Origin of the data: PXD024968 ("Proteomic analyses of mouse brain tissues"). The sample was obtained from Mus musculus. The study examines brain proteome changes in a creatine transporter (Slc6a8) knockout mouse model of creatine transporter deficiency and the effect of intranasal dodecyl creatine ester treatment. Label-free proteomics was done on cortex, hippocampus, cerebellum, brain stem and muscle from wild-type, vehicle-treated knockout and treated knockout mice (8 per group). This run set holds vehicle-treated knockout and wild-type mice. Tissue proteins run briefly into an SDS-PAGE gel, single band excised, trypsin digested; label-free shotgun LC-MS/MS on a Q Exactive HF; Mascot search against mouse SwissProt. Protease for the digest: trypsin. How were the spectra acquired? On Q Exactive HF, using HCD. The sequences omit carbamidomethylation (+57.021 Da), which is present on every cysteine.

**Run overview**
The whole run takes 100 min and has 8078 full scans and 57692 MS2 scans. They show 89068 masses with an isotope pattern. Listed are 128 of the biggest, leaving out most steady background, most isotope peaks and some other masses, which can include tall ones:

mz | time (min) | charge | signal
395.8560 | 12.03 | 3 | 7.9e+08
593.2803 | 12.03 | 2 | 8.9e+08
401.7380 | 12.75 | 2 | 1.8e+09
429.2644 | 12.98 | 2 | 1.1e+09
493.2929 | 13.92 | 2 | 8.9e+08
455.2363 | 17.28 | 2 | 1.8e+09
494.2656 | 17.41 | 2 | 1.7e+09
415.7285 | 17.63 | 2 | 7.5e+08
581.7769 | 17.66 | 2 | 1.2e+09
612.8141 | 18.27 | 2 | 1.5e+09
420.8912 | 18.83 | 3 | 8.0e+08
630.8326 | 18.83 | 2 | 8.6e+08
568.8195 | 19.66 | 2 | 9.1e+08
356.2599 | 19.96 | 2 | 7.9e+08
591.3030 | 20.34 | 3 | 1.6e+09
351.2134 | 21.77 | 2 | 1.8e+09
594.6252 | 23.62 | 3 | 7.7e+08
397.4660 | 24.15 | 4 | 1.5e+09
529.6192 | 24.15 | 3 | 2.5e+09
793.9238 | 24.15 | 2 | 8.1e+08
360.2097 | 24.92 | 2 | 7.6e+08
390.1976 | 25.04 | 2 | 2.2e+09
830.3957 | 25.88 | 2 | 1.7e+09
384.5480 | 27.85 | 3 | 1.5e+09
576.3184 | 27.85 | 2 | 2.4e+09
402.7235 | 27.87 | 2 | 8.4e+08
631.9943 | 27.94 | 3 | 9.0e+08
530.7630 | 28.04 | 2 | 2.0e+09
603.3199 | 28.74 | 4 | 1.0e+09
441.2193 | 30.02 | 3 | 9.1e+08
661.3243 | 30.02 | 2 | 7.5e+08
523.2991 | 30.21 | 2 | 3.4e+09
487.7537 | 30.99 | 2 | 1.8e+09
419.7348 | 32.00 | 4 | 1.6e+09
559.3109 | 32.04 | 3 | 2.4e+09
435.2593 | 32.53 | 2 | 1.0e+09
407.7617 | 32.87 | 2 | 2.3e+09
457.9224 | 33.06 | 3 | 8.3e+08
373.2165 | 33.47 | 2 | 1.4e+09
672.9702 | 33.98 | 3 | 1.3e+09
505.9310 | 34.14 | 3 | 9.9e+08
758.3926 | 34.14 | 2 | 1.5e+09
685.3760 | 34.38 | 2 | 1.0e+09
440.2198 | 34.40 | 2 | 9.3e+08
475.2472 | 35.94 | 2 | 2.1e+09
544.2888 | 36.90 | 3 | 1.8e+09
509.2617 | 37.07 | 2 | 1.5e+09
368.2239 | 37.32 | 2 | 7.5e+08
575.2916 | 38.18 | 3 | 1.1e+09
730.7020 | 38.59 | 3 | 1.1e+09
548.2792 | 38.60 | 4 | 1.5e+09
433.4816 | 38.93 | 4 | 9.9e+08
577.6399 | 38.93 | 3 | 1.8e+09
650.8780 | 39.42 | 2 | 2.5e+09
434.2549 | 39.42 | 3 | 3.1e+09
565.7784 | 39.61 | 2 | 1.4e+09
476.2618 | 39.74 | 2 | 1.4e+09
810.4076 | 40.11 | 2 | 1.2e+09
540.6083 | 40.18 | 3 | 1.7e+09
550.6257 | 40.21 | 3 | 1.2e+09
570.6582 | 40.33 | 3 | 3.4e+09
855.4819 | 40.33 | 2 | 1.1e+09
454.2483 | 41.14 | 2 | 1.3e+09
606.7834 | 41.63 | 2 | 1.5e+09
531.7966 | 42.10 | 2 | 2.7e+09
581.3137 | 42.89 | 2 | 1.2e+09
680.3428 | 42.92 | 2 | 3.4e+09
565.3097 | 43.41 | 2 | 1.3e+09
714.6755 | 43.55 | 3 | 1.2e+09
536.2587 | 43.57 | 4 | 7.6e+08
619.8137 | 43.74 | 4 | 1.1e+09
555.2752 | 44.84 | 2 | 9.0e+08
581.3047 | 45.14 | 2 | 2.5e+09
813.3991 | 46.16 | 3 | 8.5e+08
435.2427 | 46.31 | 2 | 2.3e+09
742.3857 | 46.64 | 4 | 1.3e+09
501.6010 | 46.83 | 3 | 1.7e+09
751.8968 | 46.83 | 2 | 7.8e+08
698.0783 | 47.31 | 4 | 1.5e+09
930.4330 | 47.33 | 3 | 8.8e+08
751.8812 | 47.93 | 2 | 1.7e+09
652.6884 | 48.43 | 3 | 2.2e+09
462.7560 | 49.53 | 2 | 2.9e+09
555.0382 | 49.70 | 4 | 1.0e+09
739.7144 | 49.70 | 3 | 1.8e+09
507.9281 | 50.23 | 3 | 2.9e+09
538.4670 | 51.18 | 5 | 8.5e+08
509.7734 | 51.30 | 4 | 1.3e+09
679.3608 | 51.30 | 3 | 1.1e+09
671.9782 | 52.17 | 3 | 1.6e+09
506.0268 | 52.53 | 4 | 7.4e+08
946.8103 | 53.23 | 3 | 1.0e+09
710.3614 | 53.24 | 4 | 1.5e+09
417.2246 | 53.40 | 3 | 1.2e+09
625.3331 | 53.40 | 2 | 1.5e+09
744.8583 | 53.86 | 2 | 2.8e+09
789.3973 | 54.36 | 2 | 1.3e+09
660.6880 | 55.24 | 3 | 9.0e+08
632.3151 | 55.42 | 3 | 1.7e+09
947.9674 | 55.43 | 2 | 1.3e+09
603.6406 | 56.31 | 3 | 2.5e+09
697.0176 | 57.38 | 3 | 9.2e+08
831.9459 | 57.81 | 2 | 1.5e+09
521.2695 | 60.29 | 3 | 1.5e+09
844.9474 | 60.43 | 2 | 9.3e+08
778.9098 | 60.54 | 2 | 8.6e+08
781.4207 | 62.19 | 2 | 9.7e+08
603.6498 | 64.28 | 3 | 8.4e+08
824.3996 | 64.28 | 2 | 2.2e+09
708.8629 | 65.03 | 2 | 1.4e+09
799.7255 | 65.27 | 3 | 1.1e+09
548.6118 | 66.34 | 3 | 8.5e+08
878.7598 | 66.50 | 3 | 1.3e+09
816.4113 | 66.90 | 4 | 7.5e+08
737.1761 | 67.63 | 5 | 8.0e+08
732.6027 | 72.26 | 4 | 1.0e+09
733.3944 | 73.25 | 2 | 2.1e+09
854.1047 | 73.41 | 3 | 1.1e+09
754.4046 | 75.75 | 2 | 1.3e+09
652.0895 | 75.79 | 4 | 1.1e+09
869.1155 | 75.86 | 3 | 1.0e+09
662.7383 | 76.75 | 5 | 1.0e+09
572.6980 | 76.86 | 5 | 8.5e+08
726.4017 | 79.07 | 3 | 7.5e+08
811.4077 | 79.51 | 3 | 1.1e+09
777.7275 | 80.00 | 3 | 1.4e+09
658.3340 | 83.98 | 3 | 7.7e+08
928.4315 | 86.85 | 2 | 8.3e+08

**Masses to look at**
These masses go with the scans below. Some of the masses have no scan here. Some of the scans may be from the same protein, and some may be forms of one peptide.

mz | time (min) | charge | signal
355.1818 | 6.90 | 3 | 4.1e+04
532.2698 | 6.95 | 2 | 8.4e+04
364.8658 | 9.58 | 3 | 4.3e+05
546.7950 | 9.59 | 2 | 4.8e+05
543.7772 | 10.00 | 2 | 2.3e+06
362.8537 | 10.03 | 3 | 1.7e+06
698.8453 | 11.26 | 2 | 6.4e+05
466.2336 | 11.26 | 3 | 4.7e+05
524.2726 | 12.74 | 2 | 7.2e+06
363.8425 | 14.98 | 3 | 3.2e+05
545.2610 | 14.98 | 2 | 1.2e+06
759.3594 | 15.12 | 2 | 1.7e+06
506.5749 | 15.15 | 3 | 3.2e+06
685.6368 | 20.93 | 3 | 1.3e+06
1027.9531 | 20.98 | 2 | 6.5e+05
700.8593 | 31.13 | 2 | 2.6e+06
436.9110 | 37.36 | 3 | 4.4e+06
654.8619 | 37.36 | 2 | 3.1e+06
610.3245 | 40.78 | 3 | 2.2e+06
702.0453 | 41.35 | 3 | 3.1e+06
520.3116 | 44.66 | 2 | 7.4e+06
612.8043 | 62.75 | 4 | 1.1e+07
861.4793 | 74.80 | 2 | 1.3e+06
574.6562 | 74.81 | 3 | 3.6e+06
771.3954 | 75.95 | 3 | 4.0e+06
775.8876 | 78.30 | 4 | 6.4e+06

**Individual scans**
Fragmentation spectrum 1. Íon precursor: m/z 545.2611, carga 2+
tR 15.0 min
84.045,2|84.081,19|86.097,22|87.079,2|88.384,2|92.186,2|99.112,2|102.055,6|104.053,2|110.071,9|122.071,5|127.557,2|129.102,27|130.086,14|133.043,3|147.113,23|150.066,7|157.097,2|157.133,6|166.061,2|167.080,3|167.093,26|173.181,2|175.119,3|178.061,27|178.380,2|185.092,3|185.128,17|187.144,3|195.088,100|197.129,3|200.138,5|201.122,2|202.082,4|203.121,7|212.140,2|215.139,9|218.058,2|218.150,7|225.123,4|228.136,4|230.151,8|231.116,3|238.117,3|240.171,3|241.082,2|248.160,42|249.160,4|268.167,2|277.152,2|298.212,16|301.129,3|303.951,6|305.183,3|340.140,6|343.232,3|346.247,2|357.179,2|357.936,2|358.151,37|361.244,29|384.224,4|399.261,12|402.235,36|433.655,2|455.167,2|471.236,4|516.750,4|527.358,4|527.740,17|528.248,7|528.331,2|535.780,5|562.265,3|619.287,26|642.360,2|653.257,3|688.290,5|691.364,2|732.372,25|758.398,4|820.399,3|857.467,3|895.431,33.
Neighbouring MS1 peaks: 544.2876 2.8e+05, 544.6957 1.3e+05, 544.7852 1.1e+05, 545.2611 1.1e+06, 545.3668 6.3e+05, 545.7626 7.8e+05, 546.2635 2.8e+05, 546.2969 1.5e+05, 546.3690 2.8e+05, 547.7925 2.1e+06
Peak assignments:
147.113	y1
218.150	y2
305.183	y3
402.235	y4
562.265	y5
619.287	y6
732.372	y7
895.431	y8
516.750	y9++
195.088	b2
358.151	b3
471.236	b4
688.290	b6
129.102	y1-H2O
130.086	y1-NH3
200.138	y2-H2O
201.122	y2-NH3
384.224	y4-H2O
340.140	b3-H2O
167.093	a2
157.097	internal-PS-CO
167.080	internal-PS-H2O
185.092	internal-PS
218.058	internal-GC
301.129	internal-HY
84.081	imm. K-NH3
86.097	imm. L/I
110.071	imm. H
133.043	imm. C(cam)
Sequences that fit: {"GHYIGCPSAK": "99%"}
Source protein: Nebulin (Neb, A0A571BF58)

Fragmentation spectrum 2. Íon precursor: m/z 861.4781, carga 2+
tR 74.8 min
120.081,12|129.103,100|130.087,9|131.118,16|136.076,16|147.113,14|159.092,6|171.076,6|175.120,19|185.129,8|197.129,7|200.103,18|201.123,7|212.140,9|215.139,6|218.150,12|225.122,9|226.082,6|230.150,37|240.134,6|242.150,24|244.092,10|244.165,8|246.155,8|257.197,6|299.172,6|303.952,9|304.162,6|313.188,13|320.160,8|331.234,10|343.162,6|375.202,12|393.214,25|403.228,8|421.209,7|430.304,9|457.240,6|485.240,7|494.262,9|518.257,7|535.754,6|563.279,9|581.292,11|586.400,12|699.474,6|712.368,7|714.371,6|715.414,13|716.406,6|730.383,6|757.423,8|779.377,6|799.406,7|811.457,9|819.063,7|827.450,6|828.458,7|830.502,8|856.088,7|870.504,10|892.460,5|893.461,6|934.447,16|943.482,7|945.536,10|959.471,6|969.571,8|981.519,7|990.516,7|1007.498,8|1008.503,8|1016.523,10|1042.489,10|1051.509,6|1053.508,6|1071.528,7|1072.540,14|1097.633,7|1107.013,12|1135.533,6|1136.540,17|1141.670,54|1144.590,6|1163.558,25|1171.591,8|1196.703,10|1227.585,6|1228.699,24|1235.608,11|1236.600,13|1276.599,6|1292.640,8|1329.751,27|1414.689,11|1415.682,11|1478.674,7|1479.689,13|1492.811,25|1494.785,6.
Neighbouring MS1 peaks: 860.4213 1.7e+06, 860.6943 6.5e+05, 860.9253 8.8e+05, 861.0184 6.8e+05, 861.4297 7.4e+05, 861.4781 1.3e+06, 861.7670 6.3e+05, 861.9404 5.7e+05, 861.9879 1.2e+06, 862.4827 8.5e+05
Peak assignments:
147.113	y1
218.150	y2
331.234	y3
430.304	y4
586.400	y6
699.474	y7
945.536	y9
1141.670	y11
1228.699	y12
1329.751	y13
1492.811	y14
230.150	b2
393.214	b3
494.262	b4
581.292	b5
1292.640	b12
129.103	y1-H2O
130.087	y1-NH3
201.123	y2-NH3
212.140	b2-H2O
375.202	b3-H2O
563.279	b5-H2O
136.076	imm. Y
Sequences that fit: {"TKYTSPVDMLGVVLAK": "99%"}
Source protein: Nebulin (Neb, A0A571BF58)

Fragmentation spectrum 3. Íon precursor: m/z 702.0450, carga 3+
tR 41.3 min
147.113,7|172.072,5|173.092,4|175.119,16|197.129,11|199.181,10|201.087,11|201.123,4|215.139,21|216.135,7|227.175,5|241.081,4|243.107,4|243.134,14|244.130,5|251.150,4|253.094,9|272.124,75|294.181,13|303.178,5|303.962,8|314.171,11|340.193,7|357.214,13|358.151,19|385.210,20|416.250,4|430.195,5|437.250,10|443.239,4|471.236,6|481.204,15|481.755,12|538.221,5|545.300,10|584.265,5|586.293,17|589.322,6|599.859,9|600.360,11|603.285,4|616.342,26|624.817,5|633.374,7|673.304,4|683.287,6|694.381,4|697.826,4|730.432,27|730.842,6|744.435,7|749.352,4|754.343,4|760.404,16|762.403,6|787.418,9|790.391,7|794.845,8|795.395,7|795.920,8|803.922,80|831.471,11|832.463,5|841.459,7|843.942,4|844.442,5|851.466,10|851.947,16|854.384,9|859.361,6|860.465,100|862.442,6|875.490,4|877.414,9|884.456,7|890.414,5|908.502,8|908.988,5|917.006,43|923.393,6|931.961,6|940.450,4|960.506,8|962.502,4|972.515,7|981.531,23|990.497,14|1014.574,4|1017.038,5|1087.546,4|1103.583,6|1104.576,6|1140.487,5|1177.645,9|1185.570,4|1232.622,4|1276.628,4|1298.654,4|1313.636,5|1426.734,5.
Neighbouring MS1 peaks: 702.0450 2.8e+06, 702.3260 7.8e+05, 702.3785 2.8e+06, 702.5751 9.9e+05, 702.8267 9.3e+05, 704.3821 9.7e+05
Peak assignments:
147.113	y1
294.181	y2
633.374	y5
730.432	y6
1014.574	y8
1177.645	y9
589.322	y9++
760.404	y12++
803.922	y13++
860.465	y14++
917.006	y15++
981.531	y16++
1017.038	y17++
272.124	b3
385.210	b4
616.342	y5-NH3
841.459	y7-NH3
694.381	y11-NH3++
795.395	y13-NH3++
851.466	y14-H2O++
851.947	y14-NH3++
908.502	y15-NH3++
972.515	y16-H2O++
244.130	a3
357.214	a4
173.092	internal-AE-CO
199.181	internal-IL-CO
201.087	internal-AE
201.123	internal-LS
215.139	internal-EI-CO
227.175	internal-IL
243.134	internal-EI
314.171	internal-AEI
430.195	internal-LSDN
437.250	internal-PPNK
Sequences that fit: {"AAEILSDNIYRQPPNKFK": "99%"}
Source protein: Nebulin (Neb, A0A571BF58)

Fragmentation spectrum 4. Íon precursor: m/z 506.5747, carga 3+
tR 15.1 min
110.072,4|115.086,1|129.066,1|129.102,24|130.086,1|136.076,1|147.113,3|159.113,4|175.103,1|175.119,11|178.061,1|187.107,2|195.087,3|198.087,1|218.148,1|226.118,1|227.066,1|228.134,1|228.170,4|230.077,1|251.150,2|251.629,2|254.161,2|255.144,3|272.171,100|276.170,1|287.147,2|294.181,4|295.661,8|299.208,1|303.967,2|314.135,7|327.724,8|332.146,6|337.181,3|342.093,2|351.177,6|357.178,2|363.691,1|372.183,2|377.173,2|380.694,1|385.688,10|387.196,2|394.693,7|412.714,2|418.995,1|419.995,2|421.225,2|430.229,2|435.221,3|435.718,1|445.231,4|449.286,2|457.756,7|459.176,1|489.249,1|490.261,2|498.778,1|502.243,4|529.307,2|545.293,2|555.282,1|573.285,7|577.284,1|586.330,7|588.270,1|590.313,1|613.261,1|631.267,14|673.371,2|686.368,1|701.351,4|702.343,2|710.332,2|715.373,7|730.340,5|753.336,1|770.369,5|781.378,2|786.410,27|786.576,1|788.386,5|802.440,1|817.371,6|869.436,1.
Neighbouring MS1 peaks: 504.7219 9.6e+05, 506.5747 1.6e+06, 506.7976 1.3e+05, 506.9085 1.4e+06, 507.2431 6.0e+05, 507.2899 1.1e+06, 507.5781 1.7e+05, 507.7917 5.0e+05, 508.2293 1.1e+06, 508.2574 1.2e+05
Peak assignments:
175.119	y1
272.171	y2
387.196	y3
631.267	y5
730.340	y6
817.371	y7
195.087	b2
332.146	b3
445.231	b4
502.243	b5
251.629	b5++
573.285	b6
287.147	b6++
701.351	b7
351.177	b7++
788.386	b8
394.693	b8++
254.161	y2-H2O
255.144	y2-NH3
613.261	y5-H2O
314.135	b3-H2O
555.282	b6-H2O
770.369	b8-H2O
385.688	b8-H2O++
869.436	b9-H2O
435.221	b9-H2O++
435.718	b9-NH3++
545.293	a6
129.066	internal-GA
159.113	internal-SV-CO
187.107	internal-SV
251.150	internal-HI
110.072	imm. H
Sequences that fit: {"GHHIGAQSVEDDPR": "99%"}
Source protein: Nebulin (Neb, A0A571BF58)

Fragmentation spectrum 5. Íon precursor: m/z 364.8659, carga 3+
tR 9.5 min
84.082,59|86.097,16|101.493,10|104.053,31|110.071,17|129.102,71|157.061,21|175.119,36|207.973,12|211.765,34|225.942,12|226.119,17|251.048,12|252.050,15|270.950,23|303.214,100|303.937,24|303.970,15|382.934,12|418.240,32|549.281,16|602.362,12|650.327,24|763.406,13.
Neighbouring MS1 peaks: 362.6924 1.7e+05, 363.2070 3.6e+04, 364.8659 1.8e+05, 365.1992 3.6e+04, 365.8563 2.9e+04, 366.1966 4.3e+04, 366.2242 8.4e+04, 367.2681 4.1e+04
Peak assignments:
175.119	y1
303.214	y2
418.240	y3
549.281	y4
650.327	y5
763.406	y6
84.082	imm. K-NH3
86.097	imm. L/I
104.053	imm. M
Sequences that fit: {"SNKLTMDKR": "99%"}
Source protein: Nebulin (Neb, A0A571BF58)

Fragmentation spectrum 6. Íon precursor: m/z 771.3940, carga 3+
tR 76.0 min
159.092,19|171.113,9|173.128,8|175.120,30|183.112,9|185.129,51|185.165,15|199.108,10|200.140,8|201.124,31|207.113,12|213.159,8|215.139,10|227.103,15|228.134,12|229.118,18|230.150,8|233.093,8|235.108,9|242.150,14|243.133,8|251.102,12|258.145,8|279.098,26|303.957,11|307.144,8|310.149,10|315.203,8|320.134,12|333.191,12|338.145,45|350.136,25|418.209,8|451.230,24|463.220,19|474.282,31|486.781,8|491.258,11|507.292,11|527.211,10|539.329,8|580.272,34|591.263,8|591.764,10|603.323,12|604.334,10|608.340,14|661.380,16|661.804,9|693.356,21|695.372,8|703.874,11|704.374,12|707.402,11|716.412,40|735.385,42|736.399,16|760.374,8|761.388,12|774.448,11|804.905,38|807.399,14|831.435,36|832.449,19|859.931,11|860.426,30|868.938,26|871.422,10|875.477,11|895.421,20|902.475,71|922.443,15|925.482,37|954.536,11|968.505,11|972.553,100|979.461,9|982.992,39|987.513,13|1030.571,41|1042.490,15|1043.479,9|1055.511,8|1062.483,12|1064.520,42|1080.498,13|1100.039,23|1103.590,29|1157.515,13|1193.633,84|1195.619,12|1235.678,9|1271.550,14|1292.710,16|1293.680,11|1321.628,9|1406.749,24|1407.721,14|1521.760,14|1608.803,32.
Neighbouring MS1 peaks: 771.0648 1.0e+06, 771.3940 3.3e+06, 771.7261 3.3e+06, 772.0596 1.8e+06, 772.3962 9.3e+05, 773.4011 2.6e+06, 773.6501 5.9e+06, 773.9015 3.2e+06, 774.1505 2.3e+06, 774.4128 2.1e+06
Peak assignments:
175.120	y1
474.282	y3
603.323	y4
716.412	y5
831.435	y6
902.475	y7
1030.571	y8
1193.633	y9
1292.710	y10
1406.749	y11
703.874	y11++
1521.760	y12
761.388	y12++
1608.803	y13
804.905	y13++
868.938	y14++
925.482	y15++
982.992	y16++
1064.520	y17++
1100.039	y18++
185.129	b2
463.220	b4
859.931	y14-H2O++
860.426	y14-NH3++
1055.511	y17-H2O++
200.140	internal-KA
201.124	internal-DL-CO
207.113	internal-AY-CO
215.139	internal-LE-CO
229.118	internal-DL
235.108	internal-AY
242.150	internal-LQ
243.133	internal-LE
251.102	internal-YD-CO
279.098	internal-YD
350.136	internal-AYD
159.092	imm. W
704.374	y11++ iso1
Sequences that fit: {"IAYDLQSDNVYKADLEWLR": "99%"}
Source protein: Nebulin (Neb, A0A571BF58)

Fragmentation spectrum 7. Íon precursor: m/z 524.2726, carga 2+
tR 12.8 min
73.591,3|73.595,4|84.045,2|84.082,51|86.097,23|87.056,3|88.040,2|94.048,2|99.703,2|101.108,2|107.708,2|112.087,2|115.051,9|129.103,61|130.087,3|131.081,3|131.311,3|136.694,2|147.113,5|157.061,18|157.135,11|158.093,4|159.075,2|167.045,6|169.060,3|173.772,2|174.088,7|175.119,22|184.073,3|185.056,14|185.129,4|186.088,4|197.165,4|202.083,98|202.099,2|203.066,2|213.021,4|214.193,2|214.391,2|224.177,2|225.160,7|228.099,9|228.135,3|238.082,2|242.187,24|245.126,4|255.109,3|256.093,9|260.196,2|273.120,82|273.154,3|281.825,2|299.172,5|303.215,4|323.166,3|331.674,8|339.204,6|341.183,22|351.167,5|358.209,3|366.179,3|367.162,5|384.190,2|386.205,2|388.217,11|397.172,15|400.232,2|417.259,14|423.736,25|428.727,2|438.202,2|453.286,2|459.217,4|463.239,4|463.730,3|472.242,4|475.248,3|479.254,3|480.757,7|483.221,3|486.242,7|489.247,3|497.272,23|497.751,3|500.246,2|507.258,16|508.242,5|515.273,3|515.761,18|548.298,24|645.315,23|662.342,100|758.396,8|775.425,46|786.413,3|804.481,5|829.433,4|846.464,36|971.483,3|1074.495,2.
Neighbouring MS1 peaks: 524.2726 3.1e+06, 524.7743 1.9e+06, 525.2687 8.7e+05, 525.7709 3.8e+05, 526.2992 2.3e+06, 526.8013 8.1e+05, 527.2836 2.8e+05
Peak assignments:
175.119	y1
303.215	y2
417.259	y3
548.298	y4
662.342	y5
331.674	y5++
775.425	y6
388.217	y6++
846.464	y7
423.736	y7++
480.757	y8++
202.083	b2
273.120	b3
386.205	b4
500.246	b5
158.093	y1-NH3
400.232	y3-NH3
645.315	y5-NH3
758.396	y6-NH3
829.433	y7-NH3
472.242	y8-NH3++
184.073	b2-H2O
185.056	b2-NH3
255.109	b3-H2O
256.093	b3-NH3
483.221	b5-NH3
174.088	a2
245.126	a3
358.209	a4
515.273	precursor-H2O++
515.761	precursor-NH3++
157.135	internal-AL-CO
185.129	internal-AL
186.088	internal-NA
228.135	internal-LN
299.172	internal-NAL
84.082	imm. K-NH3
86.097	imm. L/I
87.056	imm. N
101.108	imm. K
112.087	imm. R-NH3
Sequences that fit: {"SNALNMNKR": "99%"}
Source protein: Nebulin (Neb, A0A571BF58)

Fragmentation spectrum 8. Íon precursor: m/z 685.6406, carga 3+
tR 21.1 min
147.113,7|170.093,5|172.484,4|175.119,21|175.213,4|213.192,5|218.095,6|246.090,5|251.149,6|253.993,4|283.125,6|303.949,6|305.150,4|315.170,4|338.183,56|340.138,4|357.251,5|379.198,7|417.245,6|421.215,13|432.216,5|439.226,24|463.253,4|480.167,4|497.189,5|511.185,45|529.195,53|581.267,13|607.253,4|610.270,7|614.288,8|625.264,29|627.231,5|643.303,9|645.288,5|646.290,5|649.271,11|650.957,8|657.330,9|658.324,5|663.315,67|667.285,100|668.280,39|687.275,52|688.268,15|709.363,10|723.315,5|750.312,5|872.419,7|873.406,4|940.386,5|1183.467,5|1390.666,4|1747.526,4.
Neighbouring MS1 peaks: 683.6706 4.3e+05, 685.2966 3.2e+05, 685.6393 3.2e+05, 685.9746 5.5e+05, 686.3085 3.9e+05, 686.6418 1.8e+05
Peak assignments:
175.119	y1
338.183	y2
581.267	y4
709.363	y5
872.419	y6
723.315	y11++
246.090	b2
497.189	b4
610.270	b5
940.386	b8
1183.467	b10
607.253	y9-NH3++
480.167	b4-NH3
218.095	a2
Sequences that fit: {"NMNHIQSDNEYKQDYR": "99%"}
Source protein: Nebulin (Neb, A0A571BF58)

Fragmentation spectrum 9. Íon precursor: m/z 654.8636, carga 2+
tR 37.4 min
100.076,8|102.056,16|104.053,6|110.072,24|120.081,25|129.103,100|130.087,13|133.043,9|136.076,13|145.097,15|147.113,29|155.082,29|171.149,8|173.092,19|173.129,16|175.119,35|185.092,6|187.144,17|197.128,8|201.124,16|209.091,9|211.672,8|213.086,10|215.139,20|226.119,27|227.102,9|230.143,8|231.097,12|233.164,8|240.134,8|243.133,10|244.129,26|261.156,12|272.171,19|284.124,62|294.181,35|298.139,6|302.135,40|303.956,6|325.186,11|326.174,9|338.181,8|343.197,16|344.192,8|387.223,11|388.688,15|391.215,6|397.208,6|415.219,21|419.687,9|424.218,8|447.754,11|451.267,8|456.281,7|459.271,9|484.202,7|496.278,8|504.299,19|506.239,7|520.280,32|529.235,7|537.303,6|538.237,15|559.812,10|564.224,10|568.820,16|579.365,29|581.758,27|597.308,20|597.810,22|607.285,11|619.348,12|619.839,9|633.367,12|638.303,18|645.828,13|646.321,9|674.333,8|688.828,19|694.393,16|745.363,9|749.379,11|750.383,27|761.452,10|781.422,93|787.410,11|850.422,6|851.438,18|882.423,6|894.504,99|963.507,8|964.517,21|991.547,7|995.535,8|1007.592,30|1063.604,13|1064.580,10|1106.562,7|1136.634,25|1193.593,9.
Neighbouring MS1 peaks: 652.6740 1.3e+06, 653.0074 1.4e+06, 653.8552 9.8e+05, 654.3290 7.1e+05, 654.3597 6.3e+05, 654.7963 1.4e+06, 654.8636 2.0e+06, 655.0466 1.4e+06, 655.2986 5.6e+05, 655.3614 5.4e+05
Peak assignments:
175.119	y1
338.181	y2
451.267	y3
579.365	y4
694.393	y5
781.422	y6
391.215	y6++
894.504	y7
447.754	y7++
1007.592	y8
504.299	y8++
1136.634	y9
568.820	y9++
619.348	y10++
173.092	b2
302.135	b3
415.219	b4
559.812	y9-H2O++
155.082	b2-H2O
284.124	b3-H2O
397.208	b4-H2O
145.097	a2
387.223	a4
102.056	imm. E
136.076	imm. Y
Sequences that fit: {"ATEILSDKIYR": "99%"}
Source protein: Nebulin (Neb, A0A571BF58)
Further peaks fit a co-eluting peptide: ISDTEKLPEFK/2 at m/z 653.85, with y1 147.113, b2 201.124, y2 294.181, y4 520.280, y5 633.367, b6 674.333, y6 761.452, y8 991.547

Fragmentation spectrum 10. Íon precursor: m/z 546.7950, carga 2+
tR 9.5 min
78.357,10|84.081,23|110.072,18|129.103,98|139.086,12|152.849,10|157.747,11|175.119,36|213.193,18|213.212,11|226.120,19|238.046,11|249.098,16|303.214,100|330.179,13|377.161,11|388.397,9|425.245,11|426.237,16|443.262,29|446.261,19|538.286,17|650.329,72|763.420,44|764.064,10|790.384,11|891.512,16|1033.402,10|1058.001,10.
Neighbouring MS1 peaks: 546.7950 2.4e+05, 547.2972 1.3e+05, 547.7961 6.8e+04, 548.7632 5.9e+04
Same neutral mass as scan 5, at another charge and at about the same time. Shared peaks include that scan's y1, y2, y5 and y6.
Peak assignments:
175.119	y1
303.214	y2
650.329	y5
763.420	y6
891.512	y7
446.261	y7++
330.179	b3
443.262	b4
790.384	b7
425.245	b4-H2O
426.237	b4-NH3
538.286	precursor-NH3++
84.081	imm. K-NH3
Sequences that fit: {"SNKLTMDKR": "99%"}
Source protein: Nebulin (Neb, A0A571BF58)

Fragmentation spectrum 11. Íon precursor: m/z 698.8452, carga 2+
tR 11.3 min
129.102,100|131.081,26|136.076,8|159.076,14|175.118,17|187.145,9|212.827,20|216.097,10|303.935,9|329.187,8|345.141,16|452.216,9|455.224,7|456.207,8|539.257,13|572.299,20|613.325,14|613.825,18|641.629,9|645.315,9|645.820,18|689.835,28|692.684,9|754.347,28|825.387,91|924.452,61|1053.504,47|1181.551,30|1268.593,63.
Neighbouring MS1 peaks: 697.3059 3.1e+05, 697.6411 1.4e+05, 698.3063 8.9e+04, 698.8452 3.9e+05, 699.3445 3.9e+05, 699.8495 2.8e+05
Peak assignments:
175.118	y1
539.257	y4
754.347	y6
825.387	y7
924.452	y8
1053.504	y9
1181.551	y10
1268.593	y11
572.299	b5
455.224	b4-H2O
456.207	b4-NH3
689.835	precursor-H2O++
216.097	internal-SQ
345.141	internal-SQE
136.076	imm. Y
Sequences that fit: {"KSQEVATNSNYR": "99%"}
Source protein: Nebulin (Neb, A0A571BF58)

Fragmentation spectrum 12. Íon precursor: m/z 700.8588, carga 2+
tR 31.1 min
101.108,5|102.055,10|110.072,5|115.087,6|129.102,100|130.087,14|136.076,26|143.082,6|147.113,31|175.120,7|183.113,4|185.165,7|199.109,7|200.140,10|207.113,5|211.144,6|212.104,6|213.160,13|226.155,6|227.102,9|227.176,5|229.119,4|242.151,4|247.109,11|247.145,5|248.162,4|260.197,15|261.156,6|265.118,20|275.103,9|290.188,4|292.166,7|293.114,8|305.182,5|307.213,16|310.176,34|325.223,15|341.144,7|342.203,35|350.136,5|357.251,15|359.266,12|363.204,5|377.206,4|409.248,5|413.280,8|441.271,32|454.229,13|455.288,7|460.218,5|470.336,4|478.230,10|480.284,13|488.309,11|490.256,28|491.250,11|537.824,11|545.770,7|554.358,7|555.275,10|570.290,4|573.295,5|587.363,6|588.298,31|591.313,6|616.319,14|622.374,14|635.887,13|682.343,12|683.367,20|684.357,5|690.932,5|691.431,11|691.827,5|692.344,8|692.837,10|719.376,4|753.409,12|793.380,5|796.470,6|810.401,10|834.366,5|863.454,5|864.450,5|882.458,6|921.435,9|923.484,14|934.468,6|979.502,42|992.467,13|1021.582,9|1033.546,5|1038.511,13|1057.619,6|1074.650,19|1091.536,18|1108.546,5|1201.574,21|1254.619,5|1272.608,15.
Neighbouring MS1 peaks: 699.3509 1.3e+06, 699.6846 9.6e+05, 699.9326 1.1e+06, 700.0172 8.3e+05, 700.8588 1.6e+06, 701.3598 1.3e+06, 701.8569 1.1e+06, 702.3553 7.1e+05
Peak assignments:
147.113	y1
310.176	y2
409.248	y3
480.284	y4
682.343	y6
810.401	y7
923.484	y8
1038.511	y9
1201.574	y10
1272.608	y11
200.140	b2
363.204	b3
478.230	b4
591.313	b5
719.376	b6
921.435	b8
992.467	b9
1091.536	b10
129.102	y1-H2O
130.087	y1-NH3
292.166	y2-H2O
793.380	y7-NH3
183.113	b2-NH3
460.218	b4-H2O
101.108	a1
692.344	precursor-NH3++
350.136	internal-AYD
136.076	imm. Y
Sequences that fit: {"KAYDLQSDAVYK": "99%"}
Source protein: Nebulin (Neb, A0A571BF58)

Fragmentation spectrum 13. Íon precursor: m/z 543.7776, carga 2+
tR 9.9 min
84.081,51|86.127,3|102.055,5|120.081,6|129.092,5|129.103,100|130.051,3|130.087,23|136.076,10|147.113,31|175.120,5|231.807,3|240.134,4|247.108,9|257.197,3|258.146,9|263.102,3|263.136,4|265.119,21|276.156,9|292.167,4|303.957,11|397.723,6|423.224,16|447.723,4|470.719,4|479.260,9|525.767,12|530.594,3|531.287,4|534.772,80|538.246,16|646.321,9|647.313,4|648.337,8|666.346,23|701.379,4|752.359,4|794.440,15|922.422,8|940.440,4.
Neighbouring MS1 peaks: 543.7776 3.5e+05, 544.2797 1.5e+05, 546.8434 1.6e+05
Peak assignments:
147.113	y1
276.156	y2
423.224	y3
538.246	y4
666.346	y5
794.440	y6
397.723	y6++
479.260	y7++
940.440	b7
470.719	b7++
129.103	y1-H2O
130.087	y1-NH3
258.146	y2-H2O
648.337	y5-H2O
531.287	b4-H2O
646.321	b5-H2O
647.313	b5-NH3
922.422	b7-H2O
102.055	a1
265.119	a2
534.772	precursor-H2O++
257.197	internal-KK
263.102	internal-DF
292.167	internal-YK
84.081	imm. K-NH3
120.081	imm. F
136.076	imm. Y
Sequences that fit: {"EYKKDFEK": "99%"}
Source protein: Nebulin (Neb, A0A571BF58)

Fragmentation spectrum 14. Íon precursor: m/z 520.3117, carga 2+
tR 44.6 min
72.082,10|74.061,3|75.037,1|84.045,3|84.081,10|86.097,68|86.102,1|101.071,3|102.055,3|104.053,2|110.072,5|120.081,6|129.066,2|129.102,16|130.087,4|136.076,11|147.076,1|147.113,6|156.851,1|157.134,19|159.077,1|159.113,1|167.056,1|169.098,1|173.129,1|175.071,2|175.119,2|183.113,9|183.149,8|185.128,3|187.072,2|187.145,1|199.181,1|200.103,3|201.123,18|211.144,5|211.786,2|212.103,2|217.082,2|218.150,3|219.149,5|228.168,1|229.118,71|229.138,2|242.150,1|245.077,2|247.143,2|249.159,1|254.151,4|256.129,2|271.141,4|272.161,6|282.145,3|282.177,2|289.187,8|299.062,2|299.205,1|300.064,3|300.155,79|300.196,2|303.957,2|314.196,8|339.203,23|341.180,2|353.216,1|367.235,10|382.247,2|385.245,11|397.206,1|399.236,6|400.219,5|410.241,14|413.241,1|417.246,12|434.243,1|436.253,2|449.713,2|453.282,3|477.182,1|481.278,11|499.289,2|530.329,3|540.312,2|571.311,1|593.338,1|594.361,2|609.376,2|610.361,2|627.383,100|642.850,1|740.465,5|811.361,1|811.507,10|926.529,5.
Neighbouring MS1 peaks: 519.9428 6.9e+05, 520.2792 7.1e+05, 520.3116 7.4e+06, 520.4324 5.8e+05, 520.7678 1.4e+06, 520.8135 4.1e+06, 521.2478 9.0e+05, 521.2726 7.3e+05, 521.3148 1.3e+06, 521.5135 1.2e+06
Peak assignments:
147.113	y1
218.150	y2
289.187	y3
417.246	y4
530.329	y5
627.383	y6
314.196	y6++
740.465	y7
811.507	y8
926.529	y9
229.118	b2
300.155	b3
413.241	b4
129.102	y1-H2O
130.087	y1-NH3
399.236	y4-H2O
400.219	y4-NH3
610.361	y6-NH3
282.145	b3-H2O
201.123	a2
272.161	a3
385.245	a4
157.134	internal-AI-CO
159.077	internal-DA-CO
183.149	internal-IP-CO
185.128	internal-AI
187.072	internal-DA
200.103	internal-QA
211.144	internal-IP
242.150	internal-IQ
271.141	internal-QAA
339.203	internal-PIQ
397.206	internal-DAIP
410.241	internal-PIQA
481.278	internal-PIQAA
84.045	imm. Q-NH3
84.081	imm. K-NH3
86.097	imm. L/I
101.071	imm. Q
Sequences that fit: {"LDAIPIQAAK": "99%"}
Source protein: Nebulin (Neb, A0A571BF58)

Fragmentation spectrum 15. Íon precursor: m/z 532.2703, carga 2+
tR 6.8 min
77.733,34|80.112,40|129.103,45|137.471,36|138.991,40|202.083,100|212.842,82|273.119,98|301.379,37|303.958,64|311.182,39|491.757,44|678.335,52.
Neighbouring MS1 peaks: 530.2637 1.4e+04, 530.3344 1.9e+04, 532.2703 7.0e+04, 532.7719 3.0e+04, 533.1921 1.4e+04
Compared with scan 7, this peptide measures about 16.00 Da heavier. Shared peaks include that scan's b2 and b3. Moved by the same mass: scan 7's y5 to 678.335.
Peak assignments:
678.335	y5
202.083	b2
273.119	b3
Sequences that fit: {"SNALNM[Oxidation]NKR": "90%"}
Source protein: Nebulin (Neb, A0A571BF58)

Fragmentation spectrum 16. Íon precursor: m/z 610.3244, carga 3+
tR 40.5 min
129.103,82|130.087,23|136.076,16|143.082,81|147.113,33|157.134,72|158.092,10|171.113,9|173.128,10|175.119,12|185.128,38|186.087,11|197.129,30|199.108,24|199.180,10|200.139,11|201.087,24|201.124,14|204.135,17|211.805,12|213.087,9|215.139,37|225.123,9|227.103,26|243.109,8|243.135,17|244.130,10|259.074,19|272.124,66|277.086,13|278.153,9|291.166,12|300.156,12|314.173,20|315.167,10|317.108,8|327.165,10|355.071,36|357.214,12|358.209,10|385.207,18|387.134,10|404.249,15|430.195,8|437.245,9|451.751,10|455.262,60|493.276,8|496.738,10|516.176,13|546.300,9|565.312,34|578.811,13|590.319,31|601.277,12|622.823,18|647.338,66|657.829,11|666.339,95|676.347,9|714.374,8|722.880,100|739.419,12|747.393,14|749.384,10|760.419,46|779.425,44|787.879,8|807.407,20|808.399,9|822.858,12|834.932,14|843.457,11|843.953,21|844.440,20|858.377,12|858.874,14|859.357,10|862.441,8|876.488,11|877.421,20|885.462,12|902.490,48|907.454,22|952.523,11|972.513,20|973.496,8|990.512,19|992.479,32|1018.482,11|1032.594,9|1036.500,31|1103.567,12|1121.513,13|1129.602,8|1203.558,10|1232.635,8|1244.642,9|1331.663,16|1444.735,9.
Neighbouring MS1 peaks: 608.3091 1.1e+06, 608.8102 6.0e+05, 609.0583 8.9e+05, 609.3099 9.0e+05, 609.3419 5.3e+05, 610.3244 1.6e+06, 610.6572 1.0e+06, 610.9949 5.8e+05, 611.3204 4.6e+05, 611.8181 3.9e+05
Relative to scan 3, the neutral mass is about 275.16 Da lighter. Recurring here: that scan's b3, b4 and y1. Moved by the same mass, divided by the ion's charge: scan 3's y5 to 358.209 (y3 here), y6 to 455.262 (y4 here), y8 to 739.419 (y6 here), y9 to 902.490 (y7 here), y9++ to 451.751 (y7++ here).
Peak assignments:
147.113	y1
358.209	y3
455.262	y4
739.419	y6
902.490	y7
451.751	y7++
1129.602	y9
565.312	y9++
1244.642	y10
622.823	y10++
1331.663	y11
666.339	y11++
722.880	y12++
779.425	y13++
843.953	y14++
143.082	b2
272.124	b3
385.207	b4
129.103	y1-H2O
130.087	y1-NH3
885.462	y7-NH3
657.829	y11-NH3++
714.374	y12-NH3++
834.932	y14-H2O++
244.130	a3
357.214	a4
314.173	internal-AEI
317.108	internal-SDN
430.195	internal-LSDN
136.076	imm. Y
Sequences that fit: {"AAEILSDNIYRQPPNK": "99%"}
Source protein: Nebulin (Neb, A0A571BF58)

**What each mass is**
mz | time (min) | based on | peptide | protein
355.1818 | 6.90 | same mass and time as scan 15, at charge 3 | SNALNM[Oxidation]NKR | Neb
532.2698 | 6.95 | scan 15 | SNALNM[Oxidation]NKR | Neb
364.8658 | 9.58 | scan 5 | SNKLTMDKR | Neb
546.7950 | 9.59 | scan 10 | SNKLTMDKR | Neb
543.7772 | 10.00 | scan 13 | EYKKDFEK | Neb
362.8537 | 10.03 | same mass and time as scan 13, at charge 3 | EYKKDFEK | Neb
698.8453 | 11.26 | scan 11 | KSQEVATNSNYR | Neb
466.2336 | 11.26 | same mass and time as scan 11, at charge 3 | KSQEVATNSNYR | Neb
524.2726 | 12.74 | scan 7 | SNALNMNKR | Neb
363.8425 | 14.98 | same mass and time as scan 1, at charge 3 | GHYIGCPSAK | Neb
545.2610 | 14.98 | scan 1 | GHYIGCPSAK | Neb
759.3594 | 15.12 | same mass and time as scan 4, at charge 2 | GHHIGAQSVEDDPR | Neb
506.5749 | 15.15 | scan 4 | GHHIGAQSVEDDPR | Neb
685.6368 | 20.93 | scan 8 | NMNHIQSDNEYKQDYR | Neb
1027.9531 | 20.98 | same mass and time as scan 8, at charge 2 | NMNHIQSDNEYKQDYR | Neb
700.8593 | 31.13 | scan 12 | KAYDLQSDAVYK | Neb
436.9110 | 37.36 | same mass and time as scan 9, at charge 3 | ATEILSDKIYR | Neb
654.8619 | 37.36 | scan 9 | ATEILSDKIYR | Neb
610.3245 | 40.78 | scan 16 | AAEILSDNIYRQPPNK | Neb
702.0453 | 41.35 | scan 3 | AAEILSDNIYRQPPNKFK | Neb
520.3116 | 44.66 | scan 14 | LDAIPIQAAK | Neb
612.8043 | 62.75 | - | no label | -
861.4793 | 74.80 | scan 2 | TKYTSPVDMLGVVLAK | Neb
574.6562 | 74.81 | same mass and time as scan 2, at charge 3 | TKYTSPVDMLGVVLAK | Neb
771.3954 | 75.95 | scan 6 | IAYDLQSDNVYKADLEWLR | Neb
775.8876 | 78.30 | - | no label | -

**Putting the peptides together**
- Scans 1, 2, 3, 4, 5, 6, 7, 8, 9, 10, 11, 12, 13, 14, 15 and 16: 14 peptides of Nebulin (Neb, A0A571BF58). These scans cover residues 1634-1645, 1734-1742, 2153-2168, 2340-2347, 2350-2365, 2919-2929, 3162-3179, 3194-3202, 3855-3866, 4013-4026, 4499-4508, 4712-4721 and 5068-5086 of its 7523 residues.